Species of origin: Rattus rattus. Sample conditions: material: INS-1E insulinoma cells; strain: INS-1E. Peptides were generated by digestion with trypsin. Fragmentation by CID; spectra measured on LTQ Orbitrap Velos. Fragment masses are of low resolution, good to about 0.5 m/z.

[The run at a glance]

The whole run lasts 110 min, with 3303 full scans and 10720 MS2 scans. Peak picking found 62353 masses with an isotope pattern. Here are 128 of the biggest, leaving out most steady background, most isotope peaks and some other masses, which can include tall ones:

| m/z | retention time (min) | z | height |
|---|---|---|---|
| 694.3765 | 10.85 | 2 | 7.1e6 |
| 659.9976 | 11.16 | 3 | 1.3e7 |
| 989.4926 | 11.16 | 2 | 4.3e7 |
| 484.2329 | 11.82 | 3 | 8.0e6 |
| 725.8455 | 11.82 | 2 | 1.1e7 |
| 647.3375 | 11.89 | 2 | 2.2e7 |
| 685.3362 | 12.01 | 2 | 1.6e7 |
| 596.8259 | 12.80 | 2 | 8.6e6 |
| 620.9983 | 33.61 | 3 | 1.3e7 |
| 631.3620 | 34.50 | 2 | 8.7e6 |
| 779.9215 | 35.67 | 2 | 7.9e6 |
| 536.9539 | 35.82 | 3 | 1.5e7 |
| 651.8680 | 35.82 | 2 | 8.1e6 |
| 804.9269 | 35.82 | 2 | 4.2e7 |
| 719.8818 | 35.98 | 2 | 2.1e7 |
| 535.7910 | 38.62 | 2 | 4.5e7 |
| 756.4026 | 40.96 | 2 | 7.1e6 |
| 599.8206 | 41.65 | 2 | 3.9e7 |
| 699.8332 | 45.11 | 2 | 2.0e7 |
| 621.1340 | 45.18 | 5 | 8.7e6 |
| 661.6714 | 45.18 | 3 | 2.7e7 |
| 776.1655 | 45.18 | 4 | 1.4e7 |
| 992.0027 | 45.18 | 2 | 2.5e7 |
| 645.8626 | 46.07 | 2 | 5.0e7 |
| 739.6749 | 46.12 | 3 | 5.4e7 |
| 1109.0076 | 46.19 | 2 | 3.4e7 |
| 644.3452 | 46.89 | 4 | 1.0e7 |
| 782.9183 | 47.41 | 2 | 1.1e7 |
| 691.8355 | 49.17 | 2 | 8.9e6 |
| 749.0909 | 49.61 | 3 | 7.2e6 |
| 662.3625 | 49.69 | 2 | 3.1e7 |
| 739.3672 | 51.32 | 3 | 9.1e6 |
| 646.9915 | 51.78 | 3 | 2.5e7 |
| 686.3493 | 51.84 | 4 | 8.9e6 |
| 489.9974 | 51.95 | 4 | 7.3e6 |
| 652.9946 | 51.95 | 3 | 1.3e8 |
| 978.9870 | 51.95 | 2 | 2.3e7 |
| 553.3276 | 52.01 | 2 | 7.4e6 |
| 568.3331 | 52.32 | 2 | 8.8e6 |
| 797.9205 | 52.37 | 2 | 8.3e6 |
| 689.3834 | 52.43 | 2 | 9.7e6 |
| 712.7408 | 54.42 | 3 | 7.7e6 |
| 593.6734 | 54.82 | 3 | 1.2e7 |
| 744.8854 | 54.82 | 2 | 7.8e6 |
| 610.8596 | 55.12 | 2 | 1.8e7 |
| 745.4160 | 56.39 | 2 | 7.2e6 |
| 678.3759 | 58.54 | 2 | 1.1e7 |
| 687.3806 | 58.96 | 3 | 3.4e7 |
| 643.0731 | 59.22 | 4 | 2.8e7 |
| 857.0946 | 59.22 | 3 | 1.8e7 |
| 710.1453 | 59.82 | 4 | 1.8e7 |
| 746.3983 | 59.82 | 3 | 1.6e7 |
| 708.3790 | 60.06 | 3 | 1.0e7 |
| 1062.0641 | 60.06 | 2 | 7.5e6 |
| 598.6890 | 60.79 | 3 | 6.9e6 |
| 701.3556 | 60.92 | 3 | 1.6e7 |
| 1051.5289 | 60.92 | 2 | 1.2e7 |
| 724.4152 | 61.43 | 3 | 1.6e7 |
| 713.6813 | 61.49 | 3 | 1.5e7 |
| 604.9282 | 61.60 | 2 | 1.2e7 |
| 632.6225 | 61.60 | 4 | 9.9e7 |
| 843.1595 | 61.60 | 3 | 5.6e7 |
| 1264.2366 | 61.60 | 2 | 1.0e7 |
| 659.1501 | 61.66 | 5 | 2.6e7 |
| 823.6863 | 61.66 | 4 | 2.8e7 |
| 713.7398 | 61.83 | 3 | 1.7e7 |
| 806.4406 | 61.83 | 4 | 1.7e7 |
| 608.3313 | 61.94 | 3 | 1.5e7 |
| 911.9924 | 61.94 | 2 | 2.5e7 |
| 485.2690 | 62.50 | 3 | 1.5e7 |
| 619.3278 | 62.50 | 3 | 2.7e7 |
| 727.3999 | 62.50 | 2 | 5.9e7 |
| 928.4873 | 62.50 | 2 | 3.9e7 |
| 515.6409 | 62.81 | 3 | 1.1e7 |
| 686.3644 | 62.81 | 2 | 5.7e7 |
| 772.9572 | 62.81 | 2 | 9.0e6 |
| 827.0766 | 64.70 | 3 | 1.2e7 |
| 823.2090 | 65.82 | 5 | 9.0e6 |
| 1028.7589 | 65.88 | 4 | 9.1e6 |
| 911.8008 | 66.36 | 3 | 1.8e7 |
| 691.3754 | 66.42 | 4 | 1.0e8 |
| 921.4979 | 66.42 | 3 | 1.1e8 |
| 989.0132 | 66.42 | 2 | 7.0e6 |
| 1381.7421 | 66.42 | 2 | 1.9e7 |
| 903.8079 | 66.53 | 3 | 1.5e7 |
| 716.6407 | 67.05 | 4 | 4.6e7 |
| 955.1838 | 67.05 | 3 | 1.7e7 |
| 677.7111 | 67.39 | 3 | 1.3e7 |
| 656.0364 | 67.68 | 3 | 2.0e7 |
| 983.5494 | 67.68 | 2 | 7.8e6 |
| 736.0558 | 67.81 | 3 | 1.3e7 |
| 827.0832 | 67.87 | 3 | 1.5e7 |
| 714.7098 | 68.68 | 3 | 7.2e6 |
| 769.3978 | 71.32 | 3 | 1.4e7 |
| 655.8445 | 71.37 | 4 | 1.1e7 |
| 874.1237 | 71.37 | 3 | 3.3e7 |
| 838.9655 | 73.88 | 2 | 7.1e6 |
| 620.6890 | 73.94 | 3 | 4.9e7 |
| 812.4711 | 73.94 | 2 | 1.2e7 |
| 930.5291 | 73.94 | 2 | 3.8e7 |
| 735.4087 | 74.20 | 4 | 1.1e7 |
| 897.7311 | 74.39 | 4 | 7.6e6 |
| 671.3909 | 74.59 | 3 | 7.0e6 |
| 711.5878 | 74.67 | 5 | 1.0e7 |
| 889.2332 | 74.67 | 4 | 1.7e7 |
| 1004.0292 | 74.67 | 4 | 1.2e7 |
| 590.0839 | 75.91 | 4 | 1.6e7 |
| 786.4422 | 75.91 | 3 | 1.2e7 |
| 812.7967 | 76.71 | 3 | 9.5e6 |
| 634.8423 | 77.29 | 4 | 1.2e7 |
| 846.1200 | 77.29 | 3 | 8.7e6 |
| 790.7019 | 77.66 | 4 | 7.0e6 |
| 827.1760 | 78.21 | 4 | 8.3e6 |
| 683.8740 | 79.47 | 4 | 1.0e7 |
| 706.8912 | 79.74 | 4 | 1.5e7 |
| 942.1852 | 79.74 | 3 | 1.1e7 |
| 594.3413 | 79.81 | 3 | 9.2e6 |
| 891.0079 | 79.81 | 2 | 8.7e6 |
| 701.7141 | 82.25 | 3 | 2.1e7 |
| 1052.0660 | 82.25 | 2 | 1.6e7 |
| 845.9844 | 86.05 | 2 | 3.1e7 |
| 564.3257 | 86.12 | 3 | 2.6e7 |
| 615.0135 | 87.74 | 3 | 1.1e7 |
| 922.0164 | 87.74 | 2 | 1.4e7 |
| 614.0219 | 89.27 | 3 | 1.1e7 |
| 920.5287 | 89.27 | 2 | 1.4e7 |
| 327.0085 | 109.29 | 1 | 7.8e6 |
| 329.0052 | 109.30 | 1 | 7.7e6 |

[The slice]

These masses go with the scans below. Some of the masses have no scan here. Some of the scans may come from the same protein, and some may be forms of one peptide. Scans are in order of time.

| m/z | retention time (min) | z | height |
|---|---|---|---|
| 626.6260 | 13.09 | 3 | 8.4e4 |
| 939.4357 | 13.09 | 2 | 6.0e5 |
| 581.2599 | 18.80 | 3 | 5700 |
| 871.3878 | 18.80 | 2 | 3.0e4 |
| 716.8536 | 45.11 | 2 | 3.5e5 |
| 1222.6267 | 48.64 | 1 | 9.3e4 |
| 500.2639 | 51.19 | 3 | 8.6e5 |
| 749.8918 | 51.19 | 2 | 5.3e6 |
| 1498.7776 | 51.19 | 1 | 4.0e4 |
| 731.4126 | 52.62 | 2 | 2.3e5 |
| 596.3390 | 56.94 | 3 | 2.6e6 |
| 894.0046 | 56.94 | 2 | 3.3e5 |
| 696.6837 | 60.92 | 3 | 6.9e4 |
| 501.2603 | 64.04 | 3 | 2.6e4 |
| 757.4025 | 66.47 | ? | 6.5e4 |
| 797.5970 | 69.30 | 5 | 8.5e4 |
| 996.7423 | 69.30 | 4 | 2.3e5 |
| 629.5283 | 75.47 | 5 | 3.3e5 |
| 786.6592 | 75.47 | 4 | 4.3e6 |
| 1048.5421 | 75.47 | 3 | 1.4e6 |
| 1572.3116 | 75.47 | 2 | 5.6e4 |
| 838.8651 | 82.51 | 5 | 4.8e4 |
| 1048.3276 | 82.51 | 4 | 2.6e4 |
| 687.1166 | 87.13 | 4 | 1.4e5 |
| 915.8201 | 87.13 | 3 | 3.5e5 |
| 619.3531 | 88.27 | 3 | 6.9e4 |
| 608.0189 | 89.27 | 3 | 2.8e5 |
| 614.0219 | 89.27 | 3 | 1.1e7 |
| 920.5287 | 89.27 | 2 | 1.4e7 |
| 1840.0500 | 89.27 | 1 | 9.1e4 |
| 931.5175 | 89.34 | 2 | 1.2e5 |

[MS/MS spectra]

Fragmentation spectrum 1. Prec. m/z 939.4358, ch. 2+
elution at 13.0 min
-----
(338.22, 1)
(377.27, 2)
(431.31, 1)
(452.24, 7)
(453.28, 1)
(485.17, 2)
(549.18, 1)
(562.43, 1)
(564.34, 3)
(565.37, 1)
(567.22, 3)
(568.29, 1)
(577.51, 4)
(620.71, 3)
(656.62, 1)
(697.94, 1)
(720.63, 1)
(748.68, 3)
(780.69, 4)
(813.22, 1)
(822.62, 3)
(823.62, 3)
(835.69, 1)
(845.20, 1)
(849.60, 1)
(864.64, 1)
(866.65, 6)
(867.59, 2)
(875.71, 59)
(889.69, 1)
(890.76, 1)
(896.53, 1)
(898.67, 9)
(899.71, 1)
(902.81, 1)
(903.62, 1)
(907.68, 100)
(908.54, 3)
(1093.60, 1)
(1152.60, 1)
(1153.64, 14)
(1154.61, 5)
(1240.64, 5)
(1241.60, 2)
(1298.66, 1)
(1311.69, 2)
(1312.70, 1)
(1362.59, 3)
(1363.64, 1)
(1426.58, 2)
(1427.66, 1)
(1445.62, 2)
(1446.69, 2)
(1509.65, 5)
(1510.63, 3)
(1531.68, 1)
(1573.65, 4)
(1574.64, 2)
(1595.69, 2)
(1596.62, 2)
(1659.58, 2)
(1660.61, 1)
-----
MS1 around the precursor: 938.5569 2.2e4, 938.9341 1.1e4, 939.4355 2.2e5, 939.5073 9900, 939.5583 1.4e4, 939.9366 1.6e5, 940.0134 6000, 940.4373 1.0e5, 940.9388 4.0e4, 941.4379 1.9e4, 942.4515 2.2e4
Assigned peaks: y2 +YR = 338.22, y3 +N = 452.24, y7 = 1153.64, y7 2+ = 577.51, y8 +S = 1240.64, y8 2+ = 620.71, y11 2+ +TM[Oxidation]A = 780.69, b10 = 1426.58, y3 iso1 = 453.28, y7 iso1 = 1154.61, y8 iso1 = 1241.60, b10 iso1 = 1427.66
Best match: [Acetyl]-M[Oxidation]ETM[Oxidation]ASPGK[iTRAQ8plex]DNYR
Confidence: high, 90%

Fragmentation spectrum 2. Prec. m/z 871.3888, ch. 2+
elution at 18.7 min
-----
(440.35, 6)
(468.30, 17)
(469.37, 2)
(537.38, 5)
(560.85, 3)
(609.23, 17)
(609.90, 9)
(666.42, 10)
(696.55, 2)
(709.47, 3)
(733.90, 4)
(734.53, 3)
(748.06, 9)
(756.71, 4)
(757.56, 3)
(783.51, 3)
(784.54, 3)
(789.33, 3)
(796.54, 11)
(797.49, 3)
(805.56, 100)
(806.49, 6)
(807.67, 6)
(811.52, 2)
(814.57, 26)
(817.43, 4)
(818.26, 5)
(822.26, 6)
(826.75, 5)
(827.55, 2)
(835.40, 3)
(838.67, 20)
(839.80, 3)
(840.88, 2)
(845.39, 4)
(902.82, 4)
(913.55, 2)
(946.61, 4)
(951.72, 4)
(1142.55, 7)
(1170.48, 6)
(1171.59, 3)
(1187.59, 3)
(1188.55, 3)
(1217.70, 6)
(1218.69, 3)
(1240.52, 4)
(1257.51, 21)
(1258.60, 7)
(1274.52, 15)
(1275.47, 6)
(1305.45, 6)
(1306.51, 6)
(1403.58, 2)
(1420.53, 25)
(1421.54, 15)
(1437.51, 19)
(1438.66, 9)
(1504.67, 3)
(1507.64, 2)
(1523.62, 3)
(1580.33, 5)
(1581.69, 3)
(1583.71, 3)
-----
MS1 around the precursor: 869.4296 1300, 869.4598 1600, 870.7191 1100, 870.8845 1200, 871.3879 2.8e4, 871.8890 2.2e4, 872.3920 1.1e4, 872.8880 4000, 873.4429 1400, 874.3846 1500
Assigned peaks: y6 = 796.54, y10 = 1187.59, y11 +S = 1274.52, b1 +[iTRAQ8plex]-Y = 468.30, b5 = 783.51, b6 +Y = 946.61, b8 +RD = 1217.70, b8 2+ = 609.23, b9 2+ +N = 666.42, b10 2+ +Y = 748.06, b11 2+ +D = 805.56, y10-NH3 = 1170.48, y11-NH3 = 1257.51, a1 = 440.35, b1 iso1 = 469.37, y6 iso1 = 797.49, y10-NH3 iso1 = 1171.59, y10 iso1 = 1188.55, b8 iso1 = 1218.69, y11-NH3 iso1 = 1258.60, y11 iso1 = 1275.47
Best match: [iTRAQ8plex]-YSGGNYRDNYDN
Confidence: very high, 99%

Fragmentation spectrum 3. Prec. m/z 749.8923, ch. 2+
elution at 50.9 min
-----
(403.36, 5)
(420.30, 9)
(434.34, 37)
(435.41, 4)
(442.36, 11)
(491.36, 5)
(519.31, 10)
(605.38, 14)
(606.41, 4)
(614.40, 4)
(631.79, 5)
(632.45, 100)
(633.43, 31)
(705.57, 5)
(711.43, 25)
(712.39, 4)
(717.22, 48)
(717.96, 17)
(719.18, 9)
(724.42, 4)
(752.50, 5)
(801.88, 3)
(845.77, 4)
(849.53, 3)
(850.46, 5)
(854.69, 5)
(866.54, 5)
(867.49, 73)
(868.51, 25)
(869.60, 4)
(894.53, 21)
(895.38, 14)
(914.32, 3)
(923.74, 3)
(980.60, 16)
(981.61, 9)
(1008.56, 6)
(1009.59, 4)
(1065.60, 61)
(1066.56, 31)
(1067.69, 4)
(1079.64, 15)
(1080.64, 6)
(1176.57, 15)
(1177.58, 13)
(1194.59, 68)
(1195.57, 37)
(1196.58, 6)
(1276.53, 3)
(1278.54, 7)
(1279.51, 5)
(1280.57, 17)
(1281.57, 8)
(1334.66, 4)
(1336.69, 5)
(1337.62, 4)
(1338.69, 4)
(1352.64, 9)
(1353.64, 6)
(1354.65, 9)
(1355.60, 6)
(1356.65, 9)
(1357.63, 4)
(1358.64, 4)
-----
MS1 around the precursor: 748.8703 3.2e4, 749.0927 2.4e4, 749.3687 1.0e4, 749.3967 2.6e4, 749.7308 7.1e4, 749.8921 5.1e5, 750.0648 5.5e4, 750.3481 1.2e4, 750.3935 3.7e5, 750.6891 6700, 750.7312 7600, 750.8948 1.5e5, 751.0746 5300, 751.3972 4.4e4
Assigned peaks: y4 = 420.30, y5 +V = 519.31, y6 +I = 632.45, y8 +FD = 894.53, y9 +N = 1008.56, y10 +G = 1065.60, b1 +[iTRAQ8plex]-E = 434.34, b2 +G = 491.36, b3 +N = 605.38, b4 +F = 752.50, b5 +D = 867.49, b6 +I = 980.60, b7 +V = 1079.64, y4-NH3 = 403.36, y6-H2O = 614.40, b5-H2O = 849.53, b5-NH3 = 850.46, a4 = 724.42, b1 iso1 = 435.41, b3 iso1 = 606.41, y6 iso1 = 633.43, b5 iso1 = 868.51, y8 iso1 = 895.38, b6 iso1 = 981.61, y9 iso1 = 1009.59, y10 iso1 = 1066.56, b7 iso1 = 1080.64
Best match: [iTRAQ8plex]-EGNFDIVSGTR
Confidence: very high, 99%

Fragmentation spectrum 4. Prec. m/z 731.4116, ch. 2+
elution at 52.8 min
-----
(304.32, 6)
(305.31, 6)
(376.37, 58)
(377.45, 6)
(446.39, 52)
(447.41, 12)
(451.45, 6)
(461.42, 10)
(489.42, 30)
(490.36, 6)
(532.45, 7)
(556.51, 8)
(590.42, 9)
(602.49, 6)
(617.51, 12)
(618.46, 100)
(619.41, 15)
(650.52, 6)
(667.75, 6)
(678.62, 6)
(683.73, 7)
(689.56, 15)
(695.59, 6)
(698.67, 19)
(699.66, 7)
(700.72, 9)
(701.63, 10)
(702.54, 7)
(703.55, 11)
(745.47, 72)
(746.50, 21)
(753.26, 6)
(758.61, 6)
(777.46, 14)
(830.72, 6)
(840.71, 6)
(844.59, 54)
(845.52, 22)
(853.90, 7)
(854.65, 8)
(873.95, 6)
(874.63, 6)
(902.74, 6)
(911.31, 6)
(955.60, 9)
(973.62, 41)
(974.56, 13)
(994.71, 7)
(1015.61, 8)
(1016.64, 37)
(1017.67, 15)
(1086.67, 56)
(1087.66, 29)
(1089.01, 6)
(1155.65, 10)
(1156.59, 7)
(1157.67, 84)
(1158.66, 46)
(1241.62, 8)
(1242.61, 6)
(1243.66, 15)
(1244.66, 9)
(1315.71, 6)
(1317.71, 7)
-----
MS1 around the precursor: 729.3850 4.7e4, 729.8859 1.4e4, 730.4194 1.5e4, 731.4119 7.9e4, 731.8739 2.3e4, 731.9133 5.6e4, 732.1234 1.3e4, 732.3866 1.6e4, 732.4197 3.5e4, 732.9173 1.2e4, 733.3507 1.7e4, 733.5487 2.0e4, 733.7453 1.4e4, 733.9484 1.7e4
Assigned peaks: y4 = 446.39, y7 +PSD = 745.47, y8 +V = 844.59, y9 +E = 973.62, y10 +L = 1086.67, b1 +[iTRAQ8plex]-A = 376.37, b2 +L = 489.42, b3 +E = 618.46, b7 = 1016.64, y9-H2O = 955.60, a2 = 461.42, a3 = 590.42, a4 = 689.56, b1 iso1 = 377.45, y4 iso1 = 447.41, b2 iso1 = 490.36, b3 iso1 = 619.41, y7 iso1 = 746.50, y8 iso1 = 845.52, y9 iso1 = 974.56, b7 iso1 = 1017.67, y10 iso1 = 1087.66
Best match: [iTRAQ8plex]-ALEVPSDVTAR
Confidence: very high, 99%

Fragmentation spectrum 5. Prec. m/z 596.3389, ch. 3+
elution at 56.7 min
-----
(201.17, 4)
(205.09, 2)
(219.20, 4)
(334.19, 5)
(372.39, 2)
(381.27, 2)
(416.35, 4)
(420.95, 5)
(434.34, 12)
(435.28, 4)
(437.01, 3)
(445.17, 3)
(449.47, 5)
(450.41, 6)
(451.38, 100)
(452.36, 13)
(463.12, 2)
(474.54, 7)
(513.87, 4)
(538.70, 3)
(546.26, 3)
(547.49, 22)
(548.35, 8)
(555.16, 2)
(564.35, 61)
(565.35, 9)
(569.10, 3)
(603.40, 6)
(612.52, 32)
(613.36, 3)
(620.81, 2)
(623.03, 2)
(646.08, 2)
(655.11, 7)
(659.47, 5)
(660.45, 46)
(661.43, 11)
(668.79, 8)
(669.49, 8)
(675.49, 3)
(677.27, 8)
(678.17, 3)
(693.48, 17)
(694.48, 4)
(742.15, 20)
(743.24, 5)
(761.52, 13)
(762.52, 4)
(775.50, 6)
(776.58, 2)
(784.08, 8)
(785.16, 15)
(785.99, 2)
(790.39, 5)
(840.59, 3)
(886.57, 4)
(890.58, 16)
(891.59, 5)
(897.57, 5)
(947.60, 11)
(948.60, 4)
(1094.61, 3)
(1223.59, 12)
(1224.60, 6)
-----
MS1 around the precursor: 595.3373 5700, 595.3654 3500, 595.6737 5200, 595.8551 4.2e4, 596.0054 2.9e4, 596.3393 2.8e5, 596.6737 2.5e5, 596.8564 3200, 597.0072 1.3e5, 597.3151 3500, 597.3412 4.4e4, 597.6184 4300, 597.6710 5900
Assigned peaks: y1 +K[iTRAQ8plex] = 451.38, y3 +EI = 693.48, y4 +M[Oxidation] = 840.59, y5 +G = 897.57, y5 2+ = 449.47, y6 2+ +E = 513.87, y8 2+ +IT = 620.81, y9 2+ +L = 677.27, b1 +[iTRAQ8plex]-E = 434.34, b3 +LI = 660.45, b4 +T = 761.52, b5 +E = 890.58, b6 +G = 947.60, b7 +M[Oxidation] = 1094.61, b8 +E = 1223.59, b8 2+ = 612.52, y3-H2O = 675.49, b2 or y2-NH3 = 547.49, y2 or y7 2+ = 564.35, b1 iso1 = 435.28, y1 iso1 = 452.36, b3 iso1 = 661.43, y3 iso1 = 694.48, b4 iso1 = 762.52, b5 iso1 = 891.59, b6 iso1 = 948.60, b8 iso1 = 1224.60
Best match: [iTRAQ8plex]-ELITEGM[Oxidation]EIK[iTRAQ8plex]
Confidence: very high, 99%

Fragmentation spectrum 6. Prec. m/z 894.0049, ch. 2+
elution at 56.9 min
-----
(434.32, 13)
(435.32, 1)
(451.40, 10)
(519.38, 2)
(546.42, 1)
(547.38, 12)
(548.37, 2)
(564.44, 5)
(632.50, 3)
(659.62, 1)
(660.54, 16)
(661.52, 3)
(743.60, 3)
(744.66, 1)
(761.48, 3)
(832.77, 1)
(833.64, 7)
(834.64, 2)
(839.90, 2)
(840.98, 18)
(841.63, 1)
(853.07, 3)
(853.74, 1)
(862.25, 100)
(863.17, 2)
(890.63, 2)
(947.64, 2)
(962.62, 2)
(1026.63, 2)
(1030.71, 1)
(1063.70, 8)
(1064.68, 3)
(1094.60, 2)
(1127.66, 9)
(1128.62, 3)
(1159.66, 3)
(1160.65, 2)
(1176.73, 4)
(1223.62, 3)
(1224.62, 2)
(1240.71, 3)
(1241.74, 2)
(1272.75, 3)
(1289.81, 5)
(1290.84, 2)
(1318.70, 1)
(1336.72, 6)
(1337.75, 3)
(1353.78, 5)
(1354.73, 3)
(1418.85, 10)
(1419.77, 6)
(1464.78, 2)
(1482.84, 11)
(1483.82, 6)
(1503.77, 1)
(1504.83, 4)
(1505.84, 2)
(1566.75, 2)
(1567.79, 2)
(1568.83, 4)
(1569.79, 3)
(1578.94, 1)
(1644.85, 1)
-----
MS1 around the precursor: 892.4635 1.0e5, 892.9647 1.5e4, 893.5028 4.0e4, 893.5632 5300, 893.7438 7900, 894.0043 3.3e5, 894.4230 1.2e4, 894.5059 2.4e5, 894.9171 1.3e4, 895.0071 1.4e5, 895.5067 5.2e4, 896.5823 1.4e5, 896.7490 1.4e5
The same neutral mass as scan 5, in a different charge state and at about the same time. Recurring here: scan 5's b1, b3, b4, b6, b7, b8 and y1.
Assigned peaks: y1 +K[iTRAQ8plex] = 451.40, y2 +I = 564.44, y6 = 1026.63, y7 +T = 1127.66, y8 +I = 1240.71, y9 +L = 1353.78, b1 +[iTRAQ8plex]-E = 434.32, b2 +L = 547.38, b3 +I = 660.54, b4 +T = 761.48, b6 +EG = 947.64, b7 +M[Oxidation] = 1094.60, b8 +E = 1223.62, b9 +I = 1336.72, b4-H2O = 743.60, b9-H2O = 1318.70, a2 = 519.38, a3 = 632.50, b1 iso1 = 435.32, b2 iso1 = 548.37, b3 iso1 = 661.52, b4-H2O iso1 = 744.66, y7 iso1 = 1128.62, b8 iso1 = 1224.62, y8 iso1 = 1241.74, b9 iso1 = 1337.75, y9 iso1 = 1354.73
Best match: [iTRAQ8plex]-ELITEGM[Oxidation]EIK[iTRAQ8plex]
Confidence: very high, 99%

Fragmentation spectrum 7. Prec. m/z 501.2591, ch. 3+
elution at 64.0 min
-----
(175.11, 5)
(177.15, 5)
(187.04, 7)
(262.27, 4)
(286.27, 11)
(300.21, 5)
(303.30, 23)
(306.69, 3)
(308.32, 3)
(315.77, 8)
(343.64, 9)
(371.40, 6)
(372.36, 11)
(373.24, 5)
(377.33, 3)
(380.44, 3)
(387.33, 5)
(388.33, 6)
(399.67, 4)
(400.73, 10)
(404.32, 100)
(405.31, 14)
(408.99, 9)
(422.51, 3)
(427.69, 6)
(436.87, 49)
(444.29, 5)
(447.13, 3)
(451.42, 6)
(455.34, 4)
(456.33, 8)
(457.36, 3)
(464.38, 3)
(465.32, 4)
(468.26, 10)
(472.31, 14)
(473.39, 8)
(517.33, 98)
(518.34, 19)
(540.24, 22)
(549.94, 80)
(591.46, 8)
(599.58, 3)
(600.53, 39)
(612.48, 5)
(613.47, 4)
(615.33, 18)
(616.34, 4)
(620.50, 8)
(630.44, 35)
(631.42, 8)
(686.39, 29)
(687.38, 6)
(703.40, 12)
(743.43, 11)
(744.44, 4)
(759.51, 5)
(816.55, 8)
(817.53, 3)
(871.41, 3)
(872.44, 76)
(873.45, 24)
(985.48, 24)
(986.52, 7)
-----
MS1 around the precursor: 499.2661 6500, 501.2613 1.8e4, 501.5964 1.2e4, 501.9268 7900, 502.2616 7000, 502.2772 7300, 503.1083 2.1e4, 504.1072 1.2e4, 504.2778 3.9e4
Assigned peaks: y6 = 615.33, y7 +A = 686.39, y7 2+ = 343.64, y8 +G = 743.43, y8 2+ = 372.36, y9 2+ +G = 400.73, y10 +A = 871.41, y12 +GG = 985.48, b2 +[iTRAQ8plex]-DP = 517.33, b6 = 759.51, b7 +G = 816.55, b7 2+ = 408.99, b8 2+ +A = 444.29, b12 2+ = 630.44, b2 iso1 = 518.34, y6 iso1 = 616.34, y7 iso1 = 687.38, y8 iso1 = 744.44, b7 iso1 = 817.53, y12 iso1 = 986.52
Best match: [iTRAQ8plex]-DPGGAGGAITASSH
Confidence: high, 90%

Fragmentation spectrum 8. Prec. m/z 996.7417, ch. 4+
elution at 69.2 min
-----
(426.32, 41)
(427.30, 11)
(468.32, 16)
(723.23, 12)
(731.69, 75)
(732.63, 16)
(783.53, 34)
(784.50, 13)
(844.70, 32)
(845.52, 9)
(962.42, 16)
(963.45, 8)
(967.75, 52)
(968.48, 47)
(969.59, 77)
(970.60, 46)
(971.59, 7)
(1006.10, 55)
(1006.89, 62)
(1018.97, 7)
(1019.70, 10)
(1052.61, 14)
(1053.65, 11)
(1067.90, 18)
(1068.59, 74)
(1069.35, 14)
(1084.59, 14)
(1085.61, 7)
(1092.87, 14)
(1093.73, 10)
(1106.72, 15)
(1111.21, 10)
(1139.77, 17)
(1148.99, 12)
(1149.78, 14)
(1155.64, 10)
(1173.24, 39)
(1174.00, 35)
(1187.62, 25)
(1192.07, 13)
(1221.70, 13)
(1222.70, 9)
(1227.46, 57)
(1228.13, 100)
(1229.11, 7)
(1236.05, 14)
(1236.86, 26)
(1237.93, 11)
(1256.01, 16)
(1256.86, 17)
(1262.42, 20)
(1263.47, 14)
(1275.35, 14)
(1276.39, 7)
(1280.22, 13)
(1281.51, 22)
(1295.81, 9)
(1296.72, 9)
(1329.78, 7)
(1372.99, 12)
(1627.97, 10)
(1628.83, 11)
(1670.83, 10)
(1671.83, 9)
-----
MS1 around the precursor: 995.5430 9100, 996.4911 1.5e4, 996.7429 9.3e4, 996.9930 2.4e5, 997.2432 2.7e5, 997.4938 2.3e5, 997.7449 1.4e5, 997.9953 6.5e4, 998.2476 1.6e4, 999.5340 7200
Assigned peaks: y4 = 426.32, y10 = 1052.61, y14 2+ = 731.69, y16 2+ +PE = 844.70, y22 2+ = 1236.05, y25 2+ +SGE = 1372.99, y26 3+ +R = 967.75, y27 3+ +D = 1006.10, y32 3+ = 1173.24, b1 +[iTRAQ8plex]-Y = 468.32, b4 +TVD = 783.53, b6 +AD = 969.59, b7 +D = 1084.59, b14 2+ = 962.42, b15 2+ +I = 1018.97, b16 2+ +F = 1092.87, b17 2+ +L = 1148.99, b19 2+ +PE = 1262.42, y20 2+ or b27 3+ = 1111.21, y4 iso1 = 427.30, b4 iso1 = 784.50, b6 iso1 = 970.60, y10 iso1 = 1053.65, b7 iso1 = 1085.61
Best match: [iTRAQ8plex]-YTVDADDRSGEYSC[Carbamidomethyl]IFLPEPVGRGNINVEGPPR
Confidence: high, 90%

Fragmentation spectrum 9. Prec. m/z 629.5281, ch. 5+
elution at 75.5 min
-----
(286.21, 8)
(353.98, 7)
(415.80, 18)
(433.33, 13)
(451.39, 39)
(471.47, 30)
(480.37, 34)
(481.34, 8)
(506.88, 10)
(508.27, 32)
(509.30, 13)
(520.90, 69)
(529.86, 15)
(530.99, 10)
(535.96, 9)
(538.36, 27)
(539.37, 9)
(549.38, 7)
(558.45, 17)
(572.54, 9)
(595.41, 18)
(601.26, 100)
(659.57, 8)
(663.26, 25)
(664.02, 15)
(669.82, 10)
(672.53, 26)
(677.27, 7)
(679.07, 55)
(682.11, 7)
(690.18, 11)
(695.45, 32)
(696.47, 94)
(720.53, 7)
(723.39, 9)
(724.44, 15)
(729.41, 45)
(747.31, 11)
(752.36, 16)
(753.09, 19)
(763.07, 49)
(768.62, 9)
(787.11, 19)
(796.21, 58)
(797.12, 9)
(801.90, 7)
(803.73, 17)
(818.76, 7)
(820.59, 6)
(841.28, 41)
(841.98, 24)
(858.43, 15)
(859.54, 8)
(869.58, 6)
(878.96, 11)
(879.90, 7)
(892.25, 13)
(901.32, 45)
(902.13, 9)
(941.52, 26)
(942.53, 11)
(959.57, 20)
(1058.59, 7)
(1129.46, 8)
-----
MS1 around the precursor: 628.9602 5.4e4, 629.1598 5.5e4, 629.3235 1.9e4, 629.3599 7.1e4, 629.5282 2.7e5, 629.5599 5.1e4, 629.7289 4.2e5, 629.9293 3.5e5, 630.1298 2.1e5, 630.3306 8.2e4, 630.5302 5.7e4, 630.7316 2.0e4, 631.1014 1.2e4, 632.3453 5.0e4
Assigned peaks: y1 +K[iTRAQ8plex] = 451.39, y2 +S = 538.36, y4 +GE = 724.44, y9 2+ = 679.07, y11 2+ +SF = 796.21, y13 2+ +PI = 901.32, y13 3+ = 601.26, y16 3+ +GEV = 696.47, y17 3+ +V = 729.41, y18 3+ +T = 763.07, b1 +[iTRAQ8plex]-Q = 433.33, b3 +M[Oxidation]D = 695.45, b4 +Y = 858.43, b5 +T = 959.57, b6 +V = 1058.59, b17 2+ = 1129.46, y5-H2O = 869.58, y11-H2O 2+ = 787.11, y13-H2O 2+ = 892.25, b11-H2O 2+ = 768.62, b5-H2O or y14-H2O 2+ = 941.52, y2 iso1 = 539.37, b4 iso1 = 859.54
Best match: [iTRAQ8plex]-QM[Oxidation]DYTVGEVPISFVDRVYGESK[iTRAQ8plex]
Confidence: very high, 99%

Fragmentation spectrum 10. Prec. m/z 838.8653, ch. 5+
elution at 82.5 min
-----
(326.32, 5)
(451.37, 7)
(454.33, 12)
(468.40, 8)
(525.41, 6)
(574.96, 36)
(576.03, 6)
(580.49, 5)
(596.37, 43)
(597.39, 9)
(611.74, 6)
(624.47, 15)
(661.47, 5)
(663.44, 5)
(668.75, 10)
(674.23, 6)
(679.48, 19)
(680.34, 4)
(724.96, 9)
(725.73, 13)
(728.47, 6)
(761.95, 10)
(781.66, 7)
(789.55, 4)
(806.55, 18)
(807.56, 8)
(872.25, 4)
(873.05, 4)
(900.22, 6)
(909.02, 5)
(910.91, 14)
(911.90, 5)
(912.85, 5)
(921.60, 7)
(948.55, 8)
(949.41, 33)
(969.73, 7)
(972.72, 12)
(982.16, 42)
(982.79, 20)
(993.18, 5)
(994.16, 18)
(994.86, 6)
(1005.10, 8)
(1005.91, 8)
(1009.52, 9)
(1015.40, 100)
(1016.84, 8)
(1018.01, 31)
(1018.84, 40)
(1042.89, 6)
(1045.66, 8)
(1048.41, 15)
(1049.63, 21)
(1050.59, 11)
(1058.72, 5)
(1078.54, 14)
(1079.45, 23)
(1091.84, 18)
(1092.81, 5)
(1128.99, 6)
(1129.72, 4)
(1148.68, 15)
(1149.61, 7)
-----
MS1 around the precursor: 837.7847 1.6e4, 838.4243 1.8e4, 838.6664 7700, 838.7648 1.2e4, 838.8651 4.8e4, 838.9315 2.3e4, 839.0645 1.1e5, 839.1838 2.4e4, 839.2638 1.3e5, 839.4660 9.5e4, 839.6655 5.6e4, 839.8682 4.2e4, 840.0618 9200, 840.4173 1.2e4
Assigned peaks: y1 +K[iTRAQ8plex] = 451.37, y2 +E = 580.49, y8 2+ = 668.75, y9 2+ +L = 724.96, y10 2+ +L = 781.66, y13 2+ +DC[Carbamidomethyl]T = 969.73, y14 2+ +P = 1018.01, y14 3+ = 679.48, y15 2+ +F = 1091.84, y17 3+ +DK[iTRAQ8plex] = 910.91, y19 3+ +VD = 982.16, b1 +[iTRAQ8plex]-Y = 468.40, b2 +Q = 596.37, b4 +PL = 806.55, b5 +D = 921.60, b6 +Q = 1049.63, b7 +V = 1148.68, b7 2+ = 574.96, b8 2+ +V = 624.47, b13 2+ = 1078.54, b2 iso1 = 597.39, b4 iso1 = 807.56, b6 iso1 = 1050.59, b7 iso1 = 1149.61
Best match: [iTRAQ8plex]-YQPLDQVVVDDK[iTRAQ8plex]FPDC[Carbamidomethyl]TLLLRFPELEK[iTRAQ8plex]
Confidence: very high, 99%

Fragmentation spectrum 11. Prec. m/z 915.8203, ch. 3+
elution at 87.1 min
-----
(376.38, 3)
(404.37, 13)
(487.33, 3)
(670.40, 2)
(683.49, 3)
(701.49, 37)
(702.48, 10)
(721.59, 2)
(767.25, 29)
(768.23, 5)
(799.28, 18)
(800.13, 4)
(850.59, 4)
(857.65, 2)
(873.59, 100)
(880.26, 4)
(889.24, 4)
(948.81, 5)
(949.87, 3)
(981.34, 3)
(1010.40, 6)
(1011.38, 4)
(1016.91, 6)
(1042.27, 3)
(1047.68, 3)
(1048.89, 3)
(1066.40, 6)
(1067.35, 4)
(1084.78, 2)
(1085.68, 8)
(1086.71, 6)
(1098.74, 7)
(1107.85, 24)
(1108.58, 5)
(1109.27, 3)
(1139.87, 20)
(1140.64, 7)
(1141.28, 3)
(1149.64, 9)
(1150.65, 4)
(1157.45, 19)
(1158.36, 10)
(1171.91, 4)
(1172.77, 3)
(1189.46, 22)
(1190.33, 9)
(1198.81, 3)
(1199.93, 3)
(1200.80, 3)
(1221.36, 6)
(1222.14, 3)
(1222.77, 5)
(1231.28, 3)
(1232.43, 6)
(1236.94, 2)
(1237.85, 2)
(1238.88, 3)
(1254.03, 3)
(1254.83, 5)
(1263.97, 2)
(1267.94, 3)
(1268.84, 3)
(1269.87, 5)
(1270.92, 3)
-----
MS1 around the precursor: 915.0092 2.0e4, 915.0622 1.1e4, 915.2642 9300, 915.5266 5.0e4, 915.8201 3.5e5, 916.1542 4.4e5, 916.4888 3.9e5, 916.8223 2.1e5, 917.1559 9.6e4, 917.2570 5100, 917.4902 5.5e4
Assigned peaks: y13 2+ = 799.28, b1 +[iTRAQ8plex]-V = 404.37, b5 = 850.59, b8 +ALD = 1149.64, b16 2+ = 1042.27, a1 = 376.38, b8 iso1 = 1150.65
Best match: [iTRAQ8plex]-VM[Oxidation]VAEALDISRETYLAILM[Oxidation]DR
Confidence: high, 90%

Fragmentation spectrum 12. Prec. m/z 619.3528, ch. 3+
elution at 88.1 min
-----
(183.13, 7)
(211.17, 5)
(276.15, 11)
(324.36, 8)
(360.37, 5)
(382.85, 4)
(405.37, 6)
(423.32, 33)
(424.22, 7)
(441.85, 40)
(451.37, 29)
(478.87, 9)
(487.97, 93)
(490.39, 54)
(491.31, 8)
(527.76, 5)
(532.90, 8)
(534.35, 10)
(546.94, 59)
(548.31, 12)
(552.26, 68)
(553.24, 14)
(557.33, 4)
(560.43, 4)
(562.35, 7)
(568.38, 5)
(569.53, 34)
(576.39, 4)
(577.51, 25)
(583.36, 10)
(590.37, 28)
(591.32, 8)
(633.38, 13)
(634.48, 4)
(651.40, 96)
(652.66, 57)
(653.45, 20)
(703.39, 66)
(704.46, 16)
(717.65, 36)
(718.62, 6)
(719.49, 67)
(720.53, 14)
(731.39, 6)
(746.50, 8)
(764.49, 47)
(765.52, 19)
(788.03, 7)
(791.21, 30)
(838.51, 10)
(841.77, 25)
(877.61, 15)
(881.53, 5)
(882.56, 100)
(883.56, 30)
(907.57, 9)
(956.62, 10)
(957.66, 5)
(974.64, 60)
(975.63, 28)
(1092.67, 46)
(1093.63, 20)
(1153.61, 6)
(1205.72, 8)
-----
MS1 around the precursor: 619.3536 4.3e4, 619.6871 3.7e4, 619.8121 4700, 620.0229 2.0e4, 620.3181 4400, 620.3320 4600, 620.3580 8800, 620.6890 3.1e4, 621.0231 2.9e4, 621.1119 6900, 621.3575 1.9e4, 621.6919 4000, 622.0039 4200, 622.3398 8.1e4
Assigned peaks: nothing assigned
Best match: none found

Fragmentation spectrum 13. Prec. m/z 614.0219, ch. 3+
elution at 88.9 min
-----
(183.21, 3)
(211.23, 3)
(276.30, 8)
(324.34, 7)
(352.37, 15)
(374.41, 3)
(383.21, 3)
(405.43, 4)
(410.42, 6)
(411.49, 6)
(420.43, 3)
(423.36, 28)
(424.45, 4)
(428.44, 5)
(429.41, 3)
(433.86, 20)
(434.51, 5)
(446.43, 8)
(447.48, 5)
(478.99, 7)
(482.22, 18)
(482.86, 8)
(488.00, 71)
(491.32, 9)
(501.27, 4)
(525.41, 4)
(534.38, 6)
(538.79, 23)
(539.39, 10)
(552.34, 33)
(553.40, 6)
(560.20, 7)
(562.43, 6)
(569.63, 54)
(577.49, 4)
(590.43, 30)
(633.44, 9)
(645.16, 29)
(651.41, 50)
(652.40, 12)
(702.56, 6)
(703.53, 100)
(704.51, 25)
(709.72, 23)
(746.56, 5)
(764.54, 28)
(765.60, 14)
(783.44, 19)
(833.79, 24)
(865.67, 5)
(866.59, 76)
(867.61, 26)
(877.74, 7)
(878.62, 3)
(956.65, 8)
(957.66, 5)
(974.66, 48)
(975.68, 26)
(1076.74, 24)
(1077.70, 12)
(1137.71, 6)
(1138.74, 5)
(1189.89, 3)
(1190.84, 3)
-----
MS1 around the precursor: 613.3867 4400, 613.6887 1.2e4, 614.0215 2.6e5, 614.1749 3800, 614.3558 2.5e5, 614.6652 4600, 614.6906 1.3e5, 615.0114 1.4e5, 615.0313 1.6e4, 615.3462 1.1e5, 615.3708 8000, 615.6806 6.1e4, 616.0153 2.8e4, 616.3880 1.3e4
Assigned peaks: y2 +TR = 276.30, y3 +F = 423.36, y4 +E = 552.34, y5 +V = 651.41, y6 +L = 764.54, y7 +I = 877.74, y8 +P = 974.66, y8 2+ = 488.00, y9 +Y = 1137.71, y9 2+ = 569.63, b1 +[iTRAQ8plex]-D = 420.43, b2 +A = 491.32, b3 +V = 590.43, b4 +I = 703.53, b4 2+ = 352.37, b5 +Y = 866.59, b5 2+ = 433.86, b6 2+ +P = 482.22, b7 +I = 1076.74, b7 2+ = 538.79, b8 +L = 1189.89, b9 2+ +V = 645.16, b10 2+ +E = 709.72, b11 2+ +F = 783.44, b12 2+ +T = 833.79, y4-H2O = 534.38, y5-H2O = 633.44, y8-H2O = 956.65, y8-H2O 2+ = 478.99, a3 = 562.43, y3 iso1 = 424.45, y4 iso1 = 553.40, y5 iso1 = 652.40, b4 iso1 = 704.51, y6 iso1 = 765.60, b5 iso1 = 867.61, y7 iso1 = 878.62, y8 iso1 = 975.68, b7 iso1 = 1077.70, y9 iso1 = 1138.74, b8 iso1 = 1190.84
Best match: [iTRAQ8plex]-DAVIYPILVEFTR
Confidence: very high, 99%

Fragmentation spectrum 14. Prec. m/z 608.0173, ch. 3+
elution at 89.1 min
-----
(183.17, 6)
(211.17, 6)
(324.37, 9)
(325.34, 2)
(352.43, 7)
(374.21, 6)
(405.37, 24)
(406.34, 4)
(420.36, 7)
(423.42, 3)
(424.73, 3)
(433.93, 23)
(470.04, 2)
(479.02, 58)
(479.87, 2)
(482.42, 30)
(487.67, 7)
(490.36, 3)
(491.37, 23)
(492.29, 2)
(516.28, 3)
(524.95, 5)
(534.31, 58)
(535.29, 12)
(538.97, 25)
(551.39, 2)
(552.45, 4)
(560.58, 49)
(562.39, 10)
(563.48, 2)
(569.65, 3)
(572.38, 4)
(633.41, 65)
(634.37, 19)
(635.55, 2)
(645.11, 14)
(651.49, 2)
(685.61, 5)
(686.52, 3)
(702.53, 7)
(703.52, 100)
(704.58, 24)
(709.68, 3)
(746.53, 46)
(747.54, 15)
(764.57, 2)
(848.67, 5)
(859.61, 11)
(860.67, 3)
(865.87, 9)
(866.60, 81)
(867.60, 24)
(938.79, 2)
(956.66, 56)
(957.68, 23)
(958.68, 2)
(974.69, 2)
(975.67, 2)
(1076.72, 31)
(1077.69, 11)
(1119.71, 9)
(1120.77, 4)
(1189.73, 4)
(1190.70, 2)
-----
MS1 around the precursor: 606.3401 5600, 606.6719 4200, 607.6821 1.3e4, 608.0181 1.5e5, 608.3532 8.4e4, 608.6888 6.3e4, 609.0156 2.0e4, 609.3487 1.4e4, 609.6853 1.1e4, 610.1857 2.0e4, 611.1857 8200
Assigned peaks: nothing assigned
Best match: no reliable match

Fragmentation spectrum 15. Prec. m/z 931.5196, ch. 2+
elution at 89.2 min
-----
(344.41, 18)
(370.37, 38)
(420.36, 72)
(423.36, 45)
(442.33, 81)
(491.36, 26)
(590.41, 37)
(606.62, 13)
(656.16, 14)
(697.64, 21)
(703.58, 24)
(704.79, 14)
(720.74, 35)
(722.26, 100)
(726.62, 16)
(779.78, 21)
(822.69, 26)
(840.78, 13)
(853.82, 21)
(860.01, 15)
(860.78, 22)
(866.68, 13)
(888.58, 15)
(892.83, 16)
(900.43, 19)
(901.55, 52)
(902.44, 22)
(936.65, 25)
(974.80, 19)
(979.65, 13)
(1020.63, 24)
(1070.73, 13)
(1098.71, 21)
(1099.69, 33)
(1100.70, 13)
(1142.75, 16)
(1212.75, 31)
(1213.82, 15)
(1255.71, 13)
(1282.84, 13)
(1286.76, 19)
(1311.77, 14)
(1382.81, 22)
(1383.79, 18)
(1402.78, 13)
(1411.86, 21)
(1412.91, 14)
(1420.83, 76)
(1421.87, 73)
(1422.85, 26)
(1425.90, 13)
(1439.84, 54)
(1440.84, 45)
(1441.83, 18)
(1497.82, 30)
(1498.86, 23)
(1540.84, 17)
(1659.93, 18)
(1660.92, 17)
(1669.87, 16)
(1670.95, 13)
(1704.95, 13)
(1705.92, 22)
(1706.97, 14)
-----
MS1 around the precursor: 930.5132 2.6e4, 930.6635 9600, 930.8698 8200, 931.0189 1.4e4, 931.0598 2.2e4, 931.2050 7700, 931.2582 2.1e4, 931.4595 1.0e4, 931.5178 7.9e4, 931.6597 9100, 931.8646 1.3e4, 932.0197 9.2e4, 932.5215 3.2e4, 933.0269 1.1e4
Assigned peaks: nothing assigned
Best match: no reliable match

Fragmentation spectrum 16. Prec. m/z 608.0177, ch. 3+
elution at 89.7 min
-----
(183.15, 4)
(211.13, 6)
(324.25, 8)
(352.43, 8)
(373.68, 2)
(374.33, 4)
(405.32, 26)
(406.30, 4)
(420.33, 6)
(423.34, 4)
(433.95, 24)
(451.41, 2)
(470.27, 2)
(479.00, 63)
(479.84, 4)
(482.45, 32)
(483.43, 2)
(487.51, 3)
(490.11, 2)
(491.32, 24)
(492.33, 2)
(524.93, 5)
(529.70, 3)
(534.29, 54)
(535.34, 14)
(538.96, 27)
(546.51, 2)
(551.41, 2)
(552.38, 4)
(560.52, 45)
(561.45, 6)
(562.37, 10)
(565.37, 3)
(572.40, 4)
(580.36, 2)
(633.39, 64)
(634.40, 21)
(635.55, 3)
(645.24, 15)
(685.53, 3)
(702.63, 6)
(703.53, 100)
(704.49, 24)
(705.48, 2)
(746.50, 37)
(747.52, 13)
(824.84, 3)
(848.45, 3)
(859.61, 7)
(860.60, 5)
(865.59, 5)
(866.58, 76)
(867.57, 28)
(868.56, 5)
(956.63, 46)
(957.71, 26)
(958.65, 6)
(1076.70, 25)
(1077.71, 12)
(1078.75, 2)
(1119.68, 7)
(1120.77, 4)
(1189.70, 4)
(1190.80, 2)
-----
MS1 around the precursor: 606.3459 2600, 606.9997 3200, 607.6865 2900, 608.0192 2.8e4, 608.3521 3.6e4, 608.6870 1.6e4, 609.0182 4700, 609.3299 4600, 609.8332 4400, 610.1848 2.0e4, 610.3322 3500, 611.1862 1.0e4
Compared with scan 13, this peptide measures about 18.01 Da lighter. Recurring here: that scan's b5, b5 2+, b6 2+, b7, b7 2+, b8, b9 2+ and y3. Moved by the same mass: that scan's y4 to 534.29, y5 to 633.39, y6 to 746.50, y7 to 859.61, y8 to 956.63.
Assigned peaks: y3 +FTR = 423.34, y4 +E[Dehydrated] = 534.29, y5 +V = 633.39, y6 +L = 746.50, y6 2+ = 373.68, y7 +I = 859.61, y8 +P = 956.63, y8 2+ = 479.00, y9 +Y = 1119.68, y9 2+ = 560.52, b1 +[iTRAQ8plex]-D = 420.33, b2 +A = 491.32, b4 +VI = 703.53, b5 +Y = 866.58, b5 2+ = 433.95, b6 2+ +P = 482.45, b7 +I = 1076.70, b7 2+ = 538.96, b8 +L = 1189.70, b9 2+ +V = 645.24, y3-H2O = 405.32, y9-H2O 2+ = 551.41, b3-H2O = 572.40, b4-H2O = 685.53, b5-H2O = 848.45, a3 = 562.37, b2 iso1 = 492.33, y4 iso1 = 535.34, y5 iso1 = 634.40, b4 iso1 = 704.49, y6 iso1 = 747.52, b5 iso1 = 867.57, y8 iso1 = 957.71, b7 iso1 = 1077.71, y9 iso1 = 1120.77, b8 iso1 = 1190.80
Best match: [iTRAQ8plex]-DAVIYPILVE[Dehydrated]FTR
Confidence: low, 55%
Competing matches: [iTRAQ8plex]-DAVIYPILVEFT[Dehydrated]R [very low, 35%]

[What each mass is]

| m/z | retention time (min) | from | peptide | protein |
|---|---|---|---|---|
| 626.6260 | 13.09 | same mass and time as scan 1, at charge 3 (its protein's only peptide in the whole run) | [Acetyl]-M[Oxidation]ETM[Oxidation]ASPGK[iTRAQ8plex]DNYR | Kpna6 (rests on one peptide) |
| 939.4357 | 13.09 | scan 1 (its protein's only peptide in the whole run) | [Acetyl]-M[Oxidation]ETM[Oxidation]ASPGK[iTRAQ8plex]DNYR | Kpna6 (rests on one peptide) |
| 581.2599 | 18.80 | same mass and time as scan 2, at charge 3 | [iTRAQ8plex]-YSGGNYRDNYDN | Rbm3 |
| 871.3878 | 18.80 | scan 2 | [iTRAQ8plex]-YSGGNYRDNYDN | Rbm3 |
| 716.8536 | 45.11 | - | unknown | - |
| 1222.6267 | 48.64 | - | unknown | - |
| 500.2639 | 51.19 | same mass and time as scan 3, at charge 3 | [iTRAQ8plex]-EGNFDIVSGTR | Dpm1 |
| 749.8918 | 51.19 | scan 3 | [iTRAQ8plex]-EGNFDIVSGTR | Dpm1 |
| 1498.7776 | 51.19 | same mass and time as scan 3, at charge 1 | [iTRAQ8plex]-EGNFDIVSGTR | Dpm1 |
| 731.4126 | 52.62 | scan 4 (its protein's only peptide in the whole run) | [iTRAQ8plex]-ALEVPSDVTAR | Grb14 (rests on one peptide) |
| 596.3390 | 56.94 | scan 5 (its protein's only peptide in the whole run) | [iTRAQ8plex]-ELITEGM[Oxidation]EIK[iTRAQ8plex] | Stk3 (rests on one peptide) |
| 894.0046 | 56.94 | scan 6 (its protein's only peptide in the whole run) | [iTRAQ8plex]-ELITEGM[Oxidation]EIK[iTRAQ8plex] | Stk3 (rests on one peptide) |
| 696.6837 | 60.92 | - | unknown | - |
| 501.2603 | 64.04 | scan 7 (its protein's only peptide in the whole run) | [iTRAQ8plex]-DPGGAGGAITASSH | Fam83h (rests on one peptide) |
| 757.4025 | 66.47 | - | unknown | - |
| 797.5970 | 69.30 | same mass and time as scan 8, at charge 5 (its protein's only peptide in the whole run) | [iTRAQ8plex]-YTVDADDRSGEYSC[Carbamidomethyl]IFLPEPVGRGNINVEGPPR | Bsg (rests on one peptide) |
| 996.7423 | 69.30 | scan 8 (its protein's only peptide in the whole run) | [iTRAQ8plex]-YTVDADDRSGEYSC[Carbamidomethyl]IFLPEPVGRGNINVEGPPR | Bsg (rests on one peptide) |
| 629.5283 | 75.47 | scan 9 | [iTRAQ8plex]-QM[Oxidation]DYTVGEVPISFVDRVYGESK[iTRAQ8plex] | Dpm1 |
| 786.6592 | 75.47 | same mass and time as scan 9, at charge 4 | [iTRAQ8plex]-QM[Oxidation]DYTVGEVPISFVDRVYGESK[iTRAQ8plex] | Dpm1 |
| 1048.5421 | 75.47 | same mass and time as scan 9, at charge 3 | [iTRAQ8plex]-QM[Oxidation]DYTVGEVPISFVDRVYGESK[iTRAQ8plex] | Dpm1 |
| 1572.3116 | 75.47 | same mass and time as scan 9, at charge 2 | [iTRAQ8plex]-QM[Oxidation]DYTVGEVPISFVDRVYGESK[iTRAQ8plex] | Dpm1 |
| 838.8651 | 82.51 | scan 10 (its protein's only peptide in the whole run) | [iTRAQ8plex]-YQPLDQVVVDDK[iTRAQ8plex]FPDC[Carbamidomethyl]TLLLRFPELEK[iTRAQ8plex] | Rnaseh2b (rests on one peptide) |
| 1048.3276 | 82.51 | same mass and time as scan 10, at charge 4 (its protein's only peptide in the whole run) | [iTRAQ8plex]-YQPLDQVVVDDK[iTRAQ8plex]FPDC[Carbamidomethyl]TLLLRFPELEK[iTRAQ8plex] | Rnaseh2b (rests on one peptide) |
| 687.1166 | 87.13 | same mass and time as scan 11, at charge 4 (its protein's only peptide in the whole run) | [iTRAQ8plex]-VM[Oxidation]VAEALDISRETYLAILM[Oxidation]DR | Suclg2 (rests on one peptide) |
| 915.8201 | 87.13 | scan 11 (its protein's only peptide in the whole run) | [iTRAQ8plex]-VM[Oxidation]VAEALDISRETYLAILM[Oxidation]DR | Suclg2 (rests on one peptide) |
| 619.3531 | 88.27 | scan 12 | unknown | - |
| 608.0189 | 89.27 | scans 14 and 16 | [iTRAQ8plex]-DAVIYPILVE[Dehydrated]FTR (site uncertain) | Hyou1 |
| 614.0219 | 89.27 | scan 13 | [iTRAQ8plex]-DAVIYPILVEFTR | Hyou1 |
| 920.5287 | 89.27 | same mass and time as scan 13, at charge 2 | [iTRAQ8plex]-DAVIYPILVEFTR | Hyou1 |
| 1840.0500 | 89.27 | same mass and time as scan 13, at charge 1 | [iTRAQ8plex]-DAVIYPILVEFTR | Hyou1 |
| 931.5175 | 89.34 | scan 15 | unknown | - |

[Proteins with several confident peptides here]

- Scans 3 and 9: 2 peptides of Dolichol-phosphate mannosyltransferase subunit 1 (Dpm1, A6JXN5, Rattus norvegicus). These scans cover residues 137-147 and 219-240 of its 260 residues.